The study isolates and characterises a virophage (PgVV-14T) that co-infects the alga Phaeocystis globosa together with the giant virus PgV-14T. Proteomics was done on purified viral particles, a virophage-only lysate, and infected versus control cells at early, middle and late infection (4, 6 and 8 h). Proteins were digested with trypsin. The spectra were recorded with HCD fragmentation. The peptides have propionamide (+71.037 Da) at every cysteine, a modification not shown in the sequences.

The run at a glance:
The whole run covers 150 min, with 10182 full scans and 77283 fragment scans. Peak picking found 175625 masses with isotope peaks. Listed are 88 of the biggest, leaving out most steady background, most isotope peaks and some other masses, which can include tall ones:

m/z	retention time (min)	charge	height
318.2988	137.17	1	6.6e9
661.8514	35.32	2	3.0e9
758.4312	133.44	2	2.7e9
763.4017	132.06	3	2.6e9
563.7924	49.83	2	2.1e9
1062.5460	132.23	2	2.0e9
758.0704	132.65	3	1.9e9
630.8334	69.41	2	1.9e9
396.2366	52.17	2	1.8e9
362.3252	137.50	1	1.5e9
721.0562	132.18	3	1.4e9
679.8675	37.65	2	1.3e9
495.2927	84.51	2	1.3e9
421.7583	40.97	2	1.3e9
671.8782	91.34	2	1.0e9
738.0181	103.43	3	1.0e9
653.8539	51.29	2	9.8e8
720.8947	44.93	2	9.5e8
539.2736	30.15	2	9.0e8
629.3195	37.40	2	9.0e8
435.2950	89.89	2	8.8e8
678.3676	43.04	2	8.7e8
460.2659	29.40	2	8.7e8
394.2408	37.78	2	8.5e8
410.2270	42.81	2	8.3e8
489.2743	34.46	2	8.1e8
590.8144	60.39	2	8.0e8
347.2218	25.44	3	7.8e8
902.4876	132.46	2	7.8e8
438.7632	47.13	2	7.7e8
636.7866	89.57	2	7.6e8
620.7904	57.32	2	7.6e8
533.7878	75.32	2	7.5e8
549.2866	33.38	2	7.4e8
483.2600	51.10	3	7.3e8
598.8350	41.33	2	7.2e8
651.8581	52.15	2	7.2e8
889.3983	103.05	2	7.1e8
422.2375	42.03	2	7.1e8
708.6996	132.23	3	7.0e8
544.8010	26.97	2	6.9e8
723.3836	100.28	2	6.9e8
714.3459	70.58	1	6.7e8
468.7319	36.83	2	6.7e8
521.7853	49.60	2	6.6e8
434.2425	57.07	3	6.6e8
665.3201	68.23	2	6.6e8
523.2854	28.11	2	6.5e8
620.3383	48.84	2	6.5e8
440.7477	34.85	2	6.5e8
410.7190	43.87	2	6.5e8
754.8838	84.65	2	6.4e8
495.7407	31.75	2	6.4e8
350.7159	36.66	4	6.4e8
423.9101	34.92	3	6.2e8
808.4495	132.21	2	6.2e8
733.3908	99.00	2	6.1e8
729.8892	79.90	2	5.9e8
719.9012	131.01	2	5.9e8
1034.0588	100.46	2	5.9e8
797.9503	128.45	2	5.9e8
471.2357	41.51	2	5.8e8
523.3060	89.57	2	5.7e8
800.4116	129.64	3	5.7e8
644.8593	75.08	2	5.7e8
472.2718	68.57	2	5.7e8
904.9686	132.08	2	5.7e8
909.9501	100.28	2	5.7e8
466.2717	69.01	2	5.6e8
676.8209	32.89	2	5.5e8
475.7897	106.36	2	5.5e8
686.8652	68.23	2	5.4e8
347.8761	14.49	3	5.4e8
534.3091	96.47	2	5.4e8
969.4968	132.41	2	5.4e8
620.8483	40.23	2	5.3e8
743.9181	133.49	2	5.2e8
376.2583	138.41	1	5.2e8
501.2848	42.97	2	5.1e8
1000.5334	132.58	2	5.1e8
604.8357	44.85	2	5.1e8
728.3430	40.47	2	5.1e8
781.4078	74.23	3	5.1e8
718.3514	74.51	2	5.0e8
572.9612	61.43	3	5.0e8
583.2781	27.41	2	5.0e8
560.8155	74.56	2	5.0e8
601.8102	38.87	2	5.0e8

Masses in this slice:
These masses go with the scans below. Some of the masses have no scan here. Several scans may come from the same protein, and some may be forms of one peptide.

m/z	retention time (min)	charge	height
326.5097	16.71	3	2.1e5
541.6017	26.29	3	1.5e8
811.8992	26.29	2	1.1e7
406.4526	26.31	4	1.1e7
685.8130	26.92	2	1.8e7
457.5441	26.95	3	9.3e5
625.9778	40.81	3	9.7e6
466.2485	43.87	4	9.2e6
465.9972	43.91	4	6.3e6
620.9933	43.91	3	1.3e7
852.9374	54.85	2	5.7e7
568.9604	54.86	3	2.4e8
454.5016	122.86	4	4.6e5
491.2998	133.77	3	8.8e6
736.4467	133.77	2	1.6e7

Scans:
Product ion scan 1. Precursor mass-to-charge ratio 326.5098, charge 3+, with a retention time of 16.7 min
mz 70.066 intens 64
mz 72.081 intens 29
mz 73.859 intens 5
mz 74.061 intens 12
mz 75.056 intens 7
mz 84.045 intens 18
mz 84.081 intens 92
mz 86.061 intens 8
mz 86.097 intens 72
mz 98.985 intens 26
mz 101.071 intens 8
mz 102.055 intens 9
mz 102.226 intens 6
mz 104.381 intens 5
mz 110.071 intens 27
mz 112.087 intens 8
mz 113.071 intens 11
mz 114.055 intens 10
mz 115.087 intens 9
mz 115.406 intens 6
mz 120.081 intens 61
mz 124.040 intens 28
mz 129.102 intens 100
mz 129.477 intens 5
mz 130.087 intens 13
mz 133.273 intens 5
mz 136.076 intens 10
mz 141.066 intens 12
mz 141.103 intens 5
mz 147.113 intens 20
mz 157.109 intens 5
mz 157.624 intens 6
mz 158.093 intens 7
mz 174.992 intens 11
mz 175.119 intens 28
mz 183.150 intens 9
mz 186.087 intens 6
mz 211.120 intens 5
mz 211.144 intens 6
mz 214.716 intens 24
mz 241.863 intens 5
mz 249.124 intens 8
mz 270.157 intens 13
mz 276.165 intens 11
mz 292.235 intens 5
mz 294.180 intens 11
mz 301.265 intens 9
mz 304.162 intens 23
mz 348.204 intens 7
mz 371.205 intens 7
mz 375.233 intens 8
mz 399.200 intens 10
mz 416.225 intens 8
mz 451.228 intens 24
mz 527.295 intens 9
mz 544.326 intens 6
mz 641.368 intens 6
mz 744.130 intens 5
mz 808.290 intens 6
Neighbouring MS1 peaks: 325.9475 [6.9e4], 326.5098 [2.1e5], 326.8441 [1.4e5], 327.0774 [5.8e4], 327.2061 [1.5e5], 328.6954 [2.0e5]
Ion assignments:
y1 +R: 175.119
y2 +E: 304.162
y3 +F: 451.228
b1 +[Acetyl]-A: 114.055
b2 +R: 270.157
b3 +E: 399.200
b4 +K: 527.295
y1-H2O: 157.109
y1-NH3: 158.093
a1: 86.061
a3: 371.205
immonium E-H2O: 84.045
immonium K-NH3: 84.081
immonium E: 102.055
immonium R-NH3: 112.087
immonium F: 120.081
ID: [Acetyl]-AREKFER
Est. probability: 0.85
Competing matches: something unlisted (prob. 0.15)

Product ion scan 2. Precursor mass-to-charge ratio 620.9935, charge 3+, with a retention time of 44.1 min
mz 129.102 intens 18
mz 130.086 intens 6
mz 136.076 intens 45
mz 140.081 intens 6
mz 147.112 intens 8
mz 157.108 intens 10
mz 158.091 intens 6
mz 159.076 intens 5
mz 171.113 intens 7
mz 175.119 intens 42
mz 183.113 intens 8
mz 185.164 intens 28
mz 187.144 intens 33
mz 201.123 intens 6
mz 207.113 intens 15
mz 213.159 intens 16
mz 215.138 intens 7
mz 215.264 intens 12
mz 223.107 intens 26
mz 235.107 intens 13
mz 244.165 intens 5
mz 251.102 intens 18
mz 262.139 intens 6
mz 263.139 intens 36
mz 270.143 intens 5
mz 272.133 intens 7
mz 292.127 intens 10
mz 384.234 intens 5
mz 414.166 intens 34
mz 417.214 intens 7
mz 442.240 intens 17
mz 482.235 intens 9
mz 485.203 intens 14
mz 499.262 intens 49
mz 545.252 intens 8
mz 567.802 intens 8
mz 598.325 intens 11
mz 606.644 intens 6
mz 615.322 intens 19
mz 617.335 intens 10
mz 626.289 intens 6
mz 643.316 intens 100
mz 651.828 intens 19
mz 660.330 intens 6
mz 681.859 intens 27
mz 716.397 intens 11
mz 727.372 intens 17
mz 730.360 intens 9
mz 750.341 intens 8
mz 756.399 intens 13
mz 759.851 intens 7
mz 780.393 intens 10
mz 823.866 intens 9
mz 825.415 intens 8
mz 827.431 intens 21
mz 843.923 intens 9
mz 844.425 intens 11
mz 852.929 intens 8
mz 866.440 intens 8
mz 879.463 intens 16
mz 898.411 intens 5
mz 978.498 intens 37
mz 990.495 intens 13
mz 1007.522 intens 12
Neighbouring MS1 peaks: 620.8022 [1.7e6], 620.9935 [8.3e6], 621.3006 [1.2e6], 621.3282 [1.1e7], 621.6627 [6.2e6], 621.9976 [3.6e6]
Ion assignments:
y1 +R: 175.119
y5: 617.335
y6 +Y: 780.393
y8 +PT: 978.498
y9++ +R: 567.802
y11++ +VE: 681.859
y14++ +NLD: 852.929
b3 +RNL: 384.234
b4 +D: 499.262
b5 +V: 598.325
b6 +E: 727.372
b7++ +R: 442.240
b12++: 730.360
b14++ +LN: 843.923
y1-H2O: 157.108
y1-NH3: 158.091
y2-NH3: 272.133
y14-NH3++: 844.425
b4-NH3: 482.235
b7-NH3: 866.440
prec-NH3+++: 615.322
immonium Y: 136.076
ID: RNLDVERPTYTNLNR
Est. probability: 0.99

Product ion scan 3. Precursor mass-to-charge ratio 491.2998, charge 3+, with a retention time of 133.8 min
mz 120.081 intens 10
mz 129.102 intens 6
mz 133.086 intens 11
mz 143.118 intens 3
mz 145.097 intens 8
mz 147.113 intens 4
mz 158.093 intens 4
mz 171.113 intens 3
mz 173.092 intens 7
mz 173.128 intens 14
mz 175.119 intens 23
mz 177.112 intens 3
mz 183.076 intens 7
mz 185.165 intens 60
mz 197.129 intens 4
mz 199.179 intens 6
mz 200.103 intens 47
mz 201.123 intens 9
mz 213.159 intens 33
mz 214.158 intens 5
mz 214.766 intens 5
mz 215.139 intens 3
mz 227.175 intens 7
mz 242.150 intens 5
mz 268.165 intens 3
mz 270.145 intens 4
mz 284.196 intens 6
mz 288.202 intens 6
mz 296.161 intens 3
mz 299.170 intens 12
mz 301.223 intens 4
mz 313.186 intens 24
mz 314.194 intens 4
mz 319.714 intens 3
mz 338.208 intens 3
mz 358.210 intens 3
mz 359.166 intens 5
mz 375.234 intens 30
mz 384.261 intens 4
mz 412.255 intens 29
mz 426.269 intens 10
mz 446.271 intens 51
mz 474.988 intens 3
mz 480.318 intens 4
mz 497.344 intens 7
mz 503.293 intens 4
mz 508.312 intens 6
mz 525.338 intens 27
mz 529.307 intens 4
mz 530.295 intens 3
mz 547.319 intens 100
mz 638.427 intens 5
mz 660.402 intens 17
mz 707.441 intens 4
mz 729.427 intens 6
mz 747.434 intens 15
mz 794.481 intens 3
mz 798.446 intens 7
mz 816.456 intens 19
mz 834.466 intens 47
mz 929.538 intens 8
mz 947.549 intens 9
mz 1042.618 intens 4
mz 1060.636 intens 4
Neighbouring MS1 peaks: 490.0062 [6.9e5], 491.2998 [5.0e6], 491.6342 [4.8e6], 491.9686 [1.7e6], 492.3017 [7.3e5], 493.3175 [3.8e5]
Ion assignments:
y1 +R: 175.119
y2 +L: 288.202
y3 +S: 375.234
y4 +A: 446.271
y5 +T: 547.319
y6 +L: 660.402
y7 +S: 747.434
y8 +S: 834.466
y9 +I: 947.549
y10 +I: 1060.636
b2 +LV: 213.159
b3 +A: 284.196
b4 +Q: 412.255
b5 +I: 525.338
b6 +I: 638.427
y1-NH3: 158.093
y3-NH3: 358.210
y5-H2O: 529.307
y5-NH3: 530.295
y7-H2O: 729.427
y8-H2O: 816.456
y9-H2O: 929.538
y10-H2O: 1042.618
b5-NH3: 508.312
b7-H2O: 707.441
b8-H2O: 794.481
a2: 185.165
a4: 384.261
a5: 497.344
internal VA-CO: 143.118
internal TA-CO: 145.097
internal VA: 171.113
internal TA: 173.092
internal IS-CO: 173.128
internal LT-H2O: 197.129
internal II-CO: 199.179
internal AQ: 200.103
internal IS: 201.123
internal LT: 215.139
internal II: 227.175
internal QI: 242.150
internal VAQ: 299.170
internal AQI: 313.186
internal AQII: 426.269
ID: LVAQIISSLTASLR
Est. probability: 0.99

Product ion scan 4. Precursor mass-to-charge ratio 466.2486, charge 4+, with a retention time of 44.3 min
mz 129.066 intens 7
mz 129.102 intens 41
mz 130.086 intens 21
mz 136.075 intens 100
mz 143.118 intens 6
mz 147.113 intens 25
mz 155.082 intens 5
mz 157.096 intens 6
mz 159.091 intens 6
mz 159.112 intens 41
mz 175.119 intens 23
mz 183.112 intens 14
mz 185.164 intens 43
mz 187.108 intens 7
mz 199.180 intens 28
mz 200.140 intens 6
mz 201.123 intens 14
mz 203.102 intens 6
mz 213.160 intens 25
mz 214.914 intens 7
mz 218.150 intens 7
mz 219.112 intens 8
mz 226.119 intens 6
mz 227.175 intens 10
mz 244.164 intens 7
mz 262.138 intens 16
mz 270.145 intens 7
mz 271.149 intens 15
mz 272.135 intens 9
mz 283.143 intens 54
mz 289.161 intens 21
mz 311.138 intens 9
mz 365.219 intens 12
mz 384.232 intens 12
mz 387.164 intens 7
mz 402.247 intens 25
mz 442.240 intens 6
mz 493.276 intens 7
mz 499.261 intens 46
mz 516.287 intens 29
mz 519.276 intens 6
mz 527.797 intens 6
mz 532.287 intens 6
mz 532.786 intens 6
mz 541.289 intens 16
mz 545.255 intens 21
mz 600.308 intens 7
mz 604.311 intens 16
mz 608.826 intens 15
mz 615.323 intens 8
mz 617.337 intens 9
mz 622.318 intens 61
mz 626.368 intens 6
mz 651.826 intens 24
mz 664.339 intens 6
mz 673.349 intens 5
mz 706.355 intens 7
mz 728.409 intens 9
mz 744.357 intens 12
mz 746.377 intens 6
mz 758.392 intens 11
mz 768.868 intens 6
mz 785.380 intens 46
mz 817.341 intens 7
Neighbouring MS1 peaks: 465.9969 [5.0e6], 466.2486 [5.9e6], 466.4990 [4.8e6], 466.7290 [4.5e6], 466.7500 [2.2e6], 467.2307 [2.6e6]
Ion assignments:
y1 +R: 175.119
y2 +N: 289.161
y3 +L: 402.247
y4 +N: 516.287
y5 +T: 617.337
b2 +RN: 271.149
b3 +L: 384.232
b4 +D: 499.261
b7++ +VER: 442.240
b9++ +PT: 541.289
b11++ +YT: 673.349
y2-NH3: 272.135
y5-NH3: 600.308
b9-H2O++: 532.287
b9-NH3++: 532.786
b11-H2O++: 664.339
immonium Y: 136.075
ID: RNLDVERPTYTNLNR picked at isotope +1
Est. probability: 0.99

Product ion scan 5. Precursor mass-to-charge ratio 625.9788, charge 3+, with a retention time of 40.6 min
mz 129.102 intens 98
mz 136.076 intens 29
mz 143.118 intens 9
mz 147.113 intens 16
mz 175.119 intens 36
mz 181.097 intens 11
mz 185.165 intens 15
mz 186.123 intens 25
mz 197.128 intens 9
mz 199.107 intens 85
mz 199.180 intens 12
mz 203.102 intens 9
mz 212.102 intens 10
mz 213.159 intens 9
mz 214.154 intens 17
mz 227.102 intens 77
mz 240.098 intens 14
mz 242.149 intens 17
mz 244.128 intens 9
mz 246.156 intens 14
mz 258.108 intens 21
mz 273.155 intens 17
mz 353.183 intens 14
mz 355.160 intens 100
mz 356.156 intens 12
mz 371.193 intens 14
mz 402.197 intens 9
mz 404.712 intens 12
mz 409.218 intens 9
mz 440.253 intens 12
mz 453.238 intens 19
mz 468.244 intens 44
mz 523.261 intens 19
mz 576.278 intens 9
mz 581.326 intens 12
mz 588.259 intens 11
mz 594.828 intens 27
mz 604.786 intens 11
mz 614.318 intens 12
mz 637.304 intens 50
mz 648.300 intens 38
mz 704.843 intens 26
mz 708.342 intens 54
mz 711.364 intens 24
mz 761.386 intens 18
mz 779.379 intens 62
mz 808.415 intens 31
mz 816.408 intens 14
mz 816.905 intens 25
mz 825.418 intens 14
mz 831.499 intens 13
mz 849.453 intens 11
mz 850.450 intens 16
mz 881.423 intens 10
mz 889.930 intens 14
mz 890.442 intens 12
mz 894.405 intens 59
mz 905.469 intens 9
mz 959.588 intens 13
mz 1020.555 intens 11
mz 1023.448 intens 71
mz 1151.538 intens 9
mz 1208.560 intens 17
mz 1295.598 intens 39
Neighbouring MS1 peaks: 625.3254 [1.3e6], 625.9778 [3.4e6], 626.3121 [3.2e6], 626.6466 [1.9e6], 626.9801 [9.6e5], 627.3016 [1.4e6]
Ion assignments:
y1 +R: 175.119
y2 +A: 246.156
y3 +Y: 409.218
y4 +N: 523.261
y5 +N: 637.304
y6 +A: 708.342
y7 +A: 779.379
y8 +D: 894.405
y9 +E: 1023.448
y10 +K: 1151.538
y10++: 576.278
y11 +G: 1208.560
y11++: 604.786
y12 +S: 1295.598
y12++: 648.300
y13++ +I: 704.843
y14++ +L: 761.386
y15++ +Q: 825.418
y16++ +E: 889.930
b2 +PE: 227.102
b3 +Q: 355.160
b4 +L: 468.244
b5 +I: 581.326
y15-H2O++: 816.408
y15-NH3++: 816.905
y16-NH3++: 881.423
a2: 199.107
a4: 440.253
internal GK: 186.123
internal QL-CO: 214.154
internal EQ-H2O: 240.098
internal QL: 242.149
internal EQ: 258.108
internal SGK: 273.155
internal EQL-H2O: 353.183
internal EQL: 371.193
internal SGKE: 402.197
immonium Y: 136.076
ID: PEQLISGKEDAANNYAR
Est. probability: 0.99

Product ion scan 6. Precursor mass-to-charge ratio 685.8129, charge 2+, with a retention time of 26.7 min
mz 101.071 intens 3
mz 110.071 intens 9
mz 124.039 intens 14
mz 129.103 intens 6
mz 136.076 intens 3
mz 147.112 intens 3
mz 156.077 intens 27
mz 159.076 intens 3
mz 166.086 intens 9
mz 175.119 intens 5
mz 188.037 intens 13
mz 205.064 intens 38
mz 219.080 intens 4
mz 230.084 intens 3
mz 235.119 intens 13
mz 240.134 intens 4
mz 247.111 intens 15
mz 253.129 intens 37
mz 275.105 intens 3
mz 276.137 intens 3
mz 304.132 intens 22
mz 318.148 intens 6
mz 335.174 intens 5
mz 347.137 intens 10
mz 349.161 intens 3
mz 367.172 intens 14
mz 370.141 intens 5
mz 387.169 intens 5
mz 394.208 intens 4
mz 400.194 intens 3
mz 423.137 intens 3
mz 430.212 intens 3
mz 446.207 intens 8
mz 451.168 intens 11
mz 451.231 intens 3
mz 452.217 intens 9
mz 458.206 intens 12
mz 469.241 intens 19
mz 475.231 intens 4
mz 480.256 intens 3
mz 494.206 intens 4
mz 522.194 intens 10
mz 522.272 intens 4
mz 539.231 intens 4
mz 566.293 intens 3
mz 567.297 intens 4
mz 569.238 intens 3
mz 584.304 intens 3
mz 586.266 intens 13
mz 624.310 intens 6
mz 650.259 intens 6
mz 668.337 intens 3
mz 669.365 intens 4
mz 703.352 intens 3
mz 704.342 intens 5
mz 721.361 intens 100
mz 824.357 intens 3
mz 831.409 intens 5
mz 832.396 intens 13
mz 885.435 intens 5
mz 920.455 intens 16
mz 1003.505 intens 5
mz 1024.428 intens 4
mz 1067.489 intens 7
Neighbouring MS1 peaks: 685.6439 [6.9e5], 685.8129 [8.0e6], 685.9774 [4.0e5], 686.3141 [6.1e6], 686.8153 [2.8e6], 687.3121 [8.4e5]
Ion assignments:
y1 +H: 156.077
y2 +P: 253.129
y3 +N: 367.172
y4 +I: 480.256
y6 +GS: 624.310
y7 +P: 721.361
y10 +MSQ: 1067.489
b2 +GM[Oxidation]: 205.064
b3 +V: 304.132
b6 +MSQ: 650.259
y2-H2O: 235.119
y3-H2O: 349.161
y7-H2O: 703.352
y7-NH3: 704.342
y8-H2O: 831.409
y8-NH3: 832.396
b3-CH4SO: 240.134
b5-CH4SO: 458.206
b6-CH4SO: 586.266
a3: 276.137
internal MS: 219.080
internal M[Oxidation]V: 247.111
internal VMS: 318.148
internal MSQ: 347.137
internal VMSQ: 446.207
internal PGSIN: 469.241
internal PGSINP: 566.293
immonium Q: 101.071
immonium H: 110.071
ID: GM[Oxidation]VMSQPGSINPH
Est. probability: 0.99

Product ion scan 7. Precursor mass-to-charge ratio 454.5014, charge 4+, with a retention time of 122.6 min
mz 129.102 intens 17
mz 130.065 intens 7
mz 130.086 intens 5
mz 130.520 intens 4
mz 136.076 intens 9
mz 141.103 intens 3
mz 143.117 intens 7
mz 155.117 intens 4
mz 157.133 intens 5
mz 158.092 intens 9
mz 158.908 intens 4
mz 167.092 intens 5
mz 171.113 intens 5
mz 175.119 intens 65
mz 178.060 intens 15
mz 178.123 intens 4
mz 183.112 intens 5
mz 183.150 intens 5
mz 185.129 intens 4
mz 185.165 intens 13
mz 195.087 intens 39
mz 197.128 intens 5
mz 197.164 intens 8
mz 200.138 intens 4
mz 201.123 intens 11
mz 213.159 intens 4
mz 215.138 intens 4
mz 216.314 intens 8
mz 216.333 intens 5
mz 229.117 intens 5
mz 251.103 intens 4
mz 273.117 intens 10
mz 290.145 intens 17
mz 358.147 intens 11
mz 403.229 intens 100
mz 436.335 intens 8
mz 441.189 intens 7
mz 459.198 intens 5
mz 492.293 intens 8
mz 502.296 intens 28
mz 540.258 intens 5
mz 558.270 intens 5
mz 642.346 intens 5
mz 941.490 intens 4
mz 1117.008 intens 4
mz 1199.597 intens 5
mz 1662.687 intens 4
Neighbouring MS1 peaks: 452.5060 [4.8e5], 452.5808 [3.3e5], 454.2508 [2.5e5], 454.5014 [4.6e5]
Ion assignments:
y1 +R: 175.119
y2 +D: 290.145
y3 +L: 403.229
y4 +V: 502.296
b2 +GH: 195.087
b3 +Y: 358.147
b4 +T: 459.198
b5 +V: 558.270
b11: 1199.597
y1-NH3: 158.092
y2-NH3: 273.117
b4-H2O: 441.189
b5-H2O: 540.258
a2: 167.092
internal TV-H2O: 183.112
internal IV-CO: 185.165
internal TV: 201.123
internal IV: 213.159
internal DL: 229.117
immonium Y: 136.076
ID: GHYTVGKEIVDLVLDR picked at isotope +1
Est. probability: 0.99

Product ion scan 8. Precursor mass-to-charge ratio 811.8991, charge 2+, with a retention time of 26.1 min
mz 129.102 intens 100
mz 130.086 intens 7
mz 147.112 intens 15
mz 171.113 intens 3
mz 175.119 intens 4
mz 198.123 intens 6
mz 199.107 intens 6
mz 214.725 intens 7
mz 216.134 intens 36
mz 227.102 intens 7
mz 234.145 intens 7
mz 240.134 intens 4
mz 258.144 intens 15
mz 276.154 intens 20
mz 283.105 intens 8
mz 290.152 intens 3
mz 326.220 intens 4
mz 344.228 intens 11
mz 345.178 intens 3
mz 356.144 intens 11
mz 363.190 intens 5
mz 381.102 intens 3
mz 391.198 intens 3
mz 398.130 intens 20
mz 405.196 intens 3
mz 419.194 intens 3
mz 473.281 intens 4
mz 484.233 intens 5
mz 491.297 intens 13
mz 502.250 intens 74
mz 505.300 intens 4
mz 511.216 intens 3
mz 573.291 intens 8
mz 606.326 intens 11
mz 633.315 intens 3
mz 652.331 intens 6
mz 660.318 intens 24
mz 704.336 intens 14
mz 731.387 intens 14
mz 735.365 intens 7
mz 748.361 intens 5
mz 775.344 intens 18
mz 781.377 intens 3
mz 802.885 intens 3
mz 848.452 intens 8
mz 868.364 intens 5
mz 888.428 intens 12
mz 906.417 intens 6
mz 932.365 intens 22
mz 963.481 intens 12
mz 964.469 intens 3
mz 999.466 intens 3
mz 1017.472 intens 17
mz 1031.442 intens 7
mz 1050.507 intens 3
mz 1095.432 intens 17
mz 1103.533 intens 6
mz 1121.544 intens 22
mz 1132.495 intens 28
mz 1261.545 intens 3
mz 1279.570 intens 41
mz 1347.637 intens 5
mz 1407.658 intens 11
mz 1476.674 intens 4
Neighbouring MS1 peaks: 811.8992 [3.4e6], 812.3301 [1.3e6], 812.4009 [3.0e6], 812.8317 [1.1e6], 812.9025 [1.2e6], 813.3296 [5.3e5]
Ion assignments:
y1 +K: 147.112
y2 +E: 276.154
y3 +E: 405.196
y4 +P: 502.250
y5 +A: 573.291
y6 +S: 660.318
y7 +D: 775.344
y8 +I: 888.428
y9 +E: 1017.472
y10 +D: 1132.495
y11 +F: 1279.570
y12 +K: 1407.658
y12++: 704.336
b2 +SK: 216.134
b3 +K: 344.228
b4 +F: 491.297
b5 +D: 606.326
b6 +E: 735.365
b7 +I: 848.452
b8 +D: 963.481
b9 +S: 1050.507
b10 +A: 1121.544
b12 +PE: 1347.637
b13 +E: 1476.674
y1-H2O: 129.102
y1-NH3: 130.086
y2-H2O: 258.144
y4-H2O: 484.233
y9-H2O: 999.466
y11-H2O: 1261.545
b2-H2O: 198.123
b2-NH3: 199.107
b3-H2O: 326.220
b4-H2O: 473.281
b10-H2O: 1103.533
prec-H2O++: 802.885
internal PE: 227.102
internal PEE: 356.144
internal KFD: 391.198
ID: SKKFDEIDSAPEEK
Est. probability: 0.99

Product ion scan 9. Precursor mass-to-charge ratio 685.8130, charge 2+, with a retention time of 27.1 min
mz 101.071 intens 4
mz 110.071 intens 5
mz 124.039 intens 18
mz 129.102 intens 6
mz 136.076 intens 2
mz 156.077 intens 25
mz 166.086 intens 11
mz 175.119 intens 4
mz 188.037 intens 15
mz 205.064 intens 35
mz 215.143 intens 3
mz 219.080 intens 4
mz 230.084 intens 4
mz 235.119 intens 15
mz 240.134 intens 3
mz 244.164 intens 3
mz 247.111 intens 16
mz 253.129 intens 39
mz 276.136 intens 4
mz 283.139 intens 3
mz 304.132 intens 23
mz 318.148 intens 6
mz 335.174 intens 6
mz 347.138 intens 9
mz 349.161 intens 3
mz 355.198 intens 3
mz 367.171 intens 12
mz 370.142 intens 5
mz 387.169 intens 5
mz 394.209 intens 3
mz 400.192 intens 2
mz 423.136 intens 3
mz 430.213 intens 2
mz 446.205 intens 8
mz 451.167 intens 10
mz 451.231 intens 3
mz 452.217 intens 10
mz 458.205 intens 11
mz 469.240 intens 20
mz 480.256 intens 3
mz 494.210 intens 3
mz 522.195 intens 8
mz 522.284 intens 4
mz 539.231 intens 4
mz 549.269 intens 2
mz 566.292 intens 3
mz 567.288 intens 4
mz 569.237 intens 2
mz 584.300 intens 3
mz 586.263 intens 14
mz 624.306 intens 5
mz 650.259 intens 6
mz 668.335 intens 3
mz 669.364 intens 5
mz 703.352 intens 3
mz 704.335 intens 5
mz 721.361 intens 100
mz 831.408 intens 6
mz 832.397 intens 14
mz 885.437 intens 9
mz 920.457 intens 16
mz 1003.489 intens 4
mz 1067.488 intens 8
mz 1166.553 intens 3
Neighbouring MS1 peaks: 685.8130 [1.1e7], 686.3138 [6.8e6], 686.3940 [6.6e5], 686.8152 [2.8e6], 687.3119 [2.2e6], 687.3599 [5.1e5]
The same precursor as scan 6 and at about the same time. Recurring here: that scan's b6, y1, y2, y3, y4, y6, y7 and y10.
Ion assignments:
y1 +H: 156.077
y2 +P: 253.129
y3 +N: 367.171
y4 +I: 480.256
y5 +S: 567.288
y6 +G: 624.306
y7 +P: 721.361
y10 +MSQ: 1067.488
y11 +V: 1166.553
b2 +GM[Oxidation]: 205.064
b3 +V: 304.132
b6 +MSQ: 650.259
y2-H2O: 235.119
y3-H2O: 349.161
y7-H2O: 703.352
y7-NH3: 704.335
y8-H2O: 831.408
y8-NH3: 832.397
b3-CH4SO: 240.134
b5-CH4SO: 458.205
b6-CH4SO: 586.263
a3: 276.136
internal MS: 219.080
internal M[Oxidation]V: 247.111
internal QPG: 283.139
internal VMS: 318.148
internal MSQ: 347.138
internal PGSI: 355.198
internal VMSQ: 446.205
internal PGSIN: 469.240
internal PGSINP: 566.292
immonium Q: 101.071
immonium H: 110.071
ID: GM[Oxidation]VMSQPGSINPH
Est. probability: 0.99

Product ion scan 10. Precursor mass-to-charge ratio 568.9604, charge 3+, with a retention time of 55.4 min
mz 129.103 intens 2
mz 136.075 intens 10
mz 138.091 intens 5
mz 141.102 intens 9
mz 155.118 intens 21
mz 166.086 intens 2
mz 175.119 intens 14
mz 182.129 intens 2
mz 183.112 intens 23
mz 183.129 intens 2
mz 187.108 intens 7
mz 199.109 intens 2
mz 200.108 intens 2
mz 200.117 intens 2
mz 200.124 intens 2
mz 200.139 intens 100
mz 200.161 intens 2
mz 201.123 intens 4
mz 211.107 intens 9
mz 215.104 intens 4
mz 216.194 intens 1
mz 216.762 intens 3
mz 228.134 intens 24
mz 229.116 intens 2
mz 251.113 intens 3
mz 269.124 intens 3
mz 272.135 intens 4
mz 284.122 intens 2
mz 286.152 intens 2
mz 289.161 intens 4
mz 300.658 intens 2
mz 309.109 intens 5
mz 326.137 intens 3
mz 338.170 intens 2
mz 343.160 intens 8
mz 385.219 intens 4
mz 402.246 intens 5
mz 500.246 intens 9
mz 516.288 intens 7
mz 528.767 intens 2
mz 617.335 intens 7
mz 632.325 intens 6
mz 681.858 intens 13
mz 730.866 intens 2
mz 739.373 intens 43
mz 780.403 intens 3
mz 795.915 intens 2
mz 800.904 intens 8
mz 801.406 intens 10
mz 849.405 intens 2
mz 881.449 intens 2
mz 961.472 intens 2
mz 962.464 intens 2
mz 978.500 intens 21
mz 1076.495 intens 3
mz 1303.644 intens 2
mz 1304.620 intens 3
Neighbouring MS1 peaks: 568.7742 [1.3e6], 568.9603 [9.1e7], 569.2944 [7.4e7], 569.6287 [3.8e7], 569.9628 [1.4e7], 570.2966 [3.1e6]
Compared with scan 2, the neutral mass is about 156.10 Da lighter. Shared peaks include that scan's y1, y5, y6, y8 and y11++. Shifted by that mass: scan 2's b3 to 228.134 (b2 here), b4 to 343.160 (b3 here).
Ion assignments:
y1 +R: 175.119
y2 +N: 289.161
y3 +L: 402.246
y4 +N: 516.288
y5 +T: 617.335
y6 +Y: 780.403
y7 +T: 881.449
y8 +P: 978.500
y10++ +ER: 632.325
y11++ +V: 681.858
y12++ +D: 739.373
y13++ +L: 795.915
b2 +NL: 228.134
b3 +D: 343.160
y2-NH3: 272.135
y3-NH3: 385.219
y5-NH3++: 300.658
y8-NH3: 961.472
y12-NH3++: 730.866
b2-NH3: 211.107
b3-NH3: 326.137
a2: 200.139
internal DV-CO: 187.108
internal PT: 199.109
internal LD-CO: 201.123
internal DV: 215.104
internal LD: 229.116
internal ER: 286.152
internal DVER: 500.246
immonium Y: 136.075
ID: NLDVERPTYTNLNR
Est. probability: 0.99

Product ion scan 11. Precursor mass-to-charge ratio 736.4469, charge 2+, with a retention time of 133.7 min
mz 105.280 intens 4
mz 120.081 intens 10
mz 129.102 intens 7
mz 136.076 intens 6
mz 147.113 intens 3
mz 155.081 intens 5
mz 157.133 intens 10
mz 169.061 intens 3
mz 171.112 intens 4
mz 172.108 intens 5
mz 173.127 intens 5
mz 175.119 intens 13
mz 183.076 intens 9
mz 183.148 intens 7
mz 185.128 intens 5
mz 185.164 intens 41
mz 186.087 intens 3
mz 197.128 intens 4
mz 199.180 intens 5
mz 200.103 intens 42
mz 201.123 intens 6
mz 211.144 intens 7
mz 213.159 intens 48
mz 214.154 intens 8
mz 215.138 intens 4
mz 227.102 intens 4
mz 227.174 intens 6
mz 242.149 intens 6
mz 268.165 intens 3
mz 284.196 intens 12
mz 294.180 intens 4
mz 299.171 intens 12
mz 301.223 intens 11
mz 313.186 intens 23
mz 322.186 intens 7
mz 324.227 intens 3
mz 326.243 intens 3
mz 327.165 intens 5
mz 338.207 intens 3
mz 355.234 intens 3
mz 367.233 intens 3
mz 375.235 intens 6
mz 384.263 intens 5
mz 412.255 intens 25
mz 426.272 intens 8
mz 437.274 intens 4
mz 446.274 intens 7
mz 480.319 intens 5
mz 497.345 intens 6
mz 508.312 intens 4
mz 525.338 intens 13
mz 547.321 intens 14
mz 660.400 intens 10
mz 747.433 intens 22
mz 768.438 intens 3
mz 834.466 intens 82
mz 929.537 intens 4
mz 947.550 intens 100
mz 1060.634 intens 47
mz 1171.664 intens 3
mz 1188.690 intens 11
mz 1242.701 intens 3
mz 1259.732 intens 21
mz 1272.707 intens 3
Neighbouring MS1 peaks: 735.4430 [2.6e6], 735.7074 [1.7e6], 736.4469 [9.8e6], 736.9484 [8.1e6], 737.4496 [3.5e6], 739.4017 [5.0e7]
Same neutral mass as scan 3, at another charge and at about the same time. Recurring here: that scan's y3, y4, y5, y6, y7, y8, y9 and y10.
Ion assignments:
y1 +R: 175.119
y3 +SL: 375.235
y4 +A: 446.274
y5 +T: 547.321
y6 +L: 660.400
y7 +S: 747.433
y8 +S: 834.466
y9 +I: 947.550
y10 +I: 1060.634
y11 +Q: 1188.690
y12 +A: 1259.732
b2 +LV: 213.159
b3 +A: 284.196
b4 +Q: 412.255
b5 +I: 525.338
y9-H2O: 929.537
y11-NH3: 1171.664
y12-NH3: 1242.701
b5-NH3: 508.312
a2: 185.164
a4: 384.263
a5: 497.345
internal VA: 171.112
internal AQ-CO: 172.108
internal IS-CO: 173.127
internal LT-H2O: 197.128
internal II-CO: 199.180
internal AQ: 200.103
internal IS: 201.123
internal QI-CO: 214.154
internal LT: 215.138
internal II: 227.174
internal QI: 242.149
internal VAQ: 299.171
internal AQI: 313.186
internal QII: 355.234
internal AQII: 426.272
ID: LVAQIISSLTASLR
Est. probability: 0.99

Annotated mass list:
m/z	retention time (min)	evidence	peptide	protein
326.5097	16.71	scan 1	[Acetyl]-AREKFER	tufA
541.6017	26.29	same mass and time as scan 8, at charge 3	SKKFDEIDSAPEEK	tufA
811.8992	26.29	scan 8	SKKFDEIDSAPEEK	tufA
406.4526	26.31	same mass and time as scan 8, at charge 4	SKKFDEIDSAPEEK	tufA
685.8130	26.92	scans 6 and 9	GM[Oxidation]VMSQPGSINPH	a variant or close relative of tufA
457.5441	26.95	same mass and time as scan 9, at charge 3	GM[Oxidation]VMSQPGSINPH	a variant or close relative of tufA
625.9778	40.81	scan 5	PEQLISGKEDAANNYAR	Tubulin alpha chain (A0A7S0E048)
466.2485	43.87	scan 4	RNLDVERPTYTNLNR picked at isotope +1	Tubulin alpha chain (A0A7S0E048)
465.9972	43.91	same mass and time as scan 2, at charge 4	RNLDVERPTYTNLNR	Tubulin alpha chain (A0A7S0E048)
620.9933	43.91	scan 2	RNLDVERPTYTNLNR	Tubulin alpha chain (A0A7S0E048)
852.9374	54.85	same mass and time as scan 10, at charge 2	NLDVERPTYTNLNR	Tubulin alpha chain (A0A7S0E048)
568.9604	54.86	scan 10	NLDVERPTYTNLNR	Tubulin alpha chain (A0A7S0E048)
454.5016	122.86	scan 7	GHYTVGKEIVDLVLDR picked at isotope +1	Tubulin alpha chain (A0A7S0E048)
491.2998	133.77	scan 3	LVAQIISSLTASLR	Tubulin alpha chain (A0A7S0E048)
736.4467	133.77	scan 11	LVAQIISSLTASLR	Tubulin alpha chain (A0A7S0E048)

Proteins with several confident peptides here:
- Scans 1, 6, 8 and 9: 3 peptides of Elongation factor Tu, chloroplastic (tufA, R9ZS77, Phaeocystis globosa) or of its close relatives.
- Scans 2, 3, 4, 5, 7, 10 and 11: 5 peptides of Tubulin alpha chain (PANT1444_LOCUS2143, A0A7S0E048, Phaeocystis antarctica). These scans cover residues 89-121 and 215-243 of its 340 residues.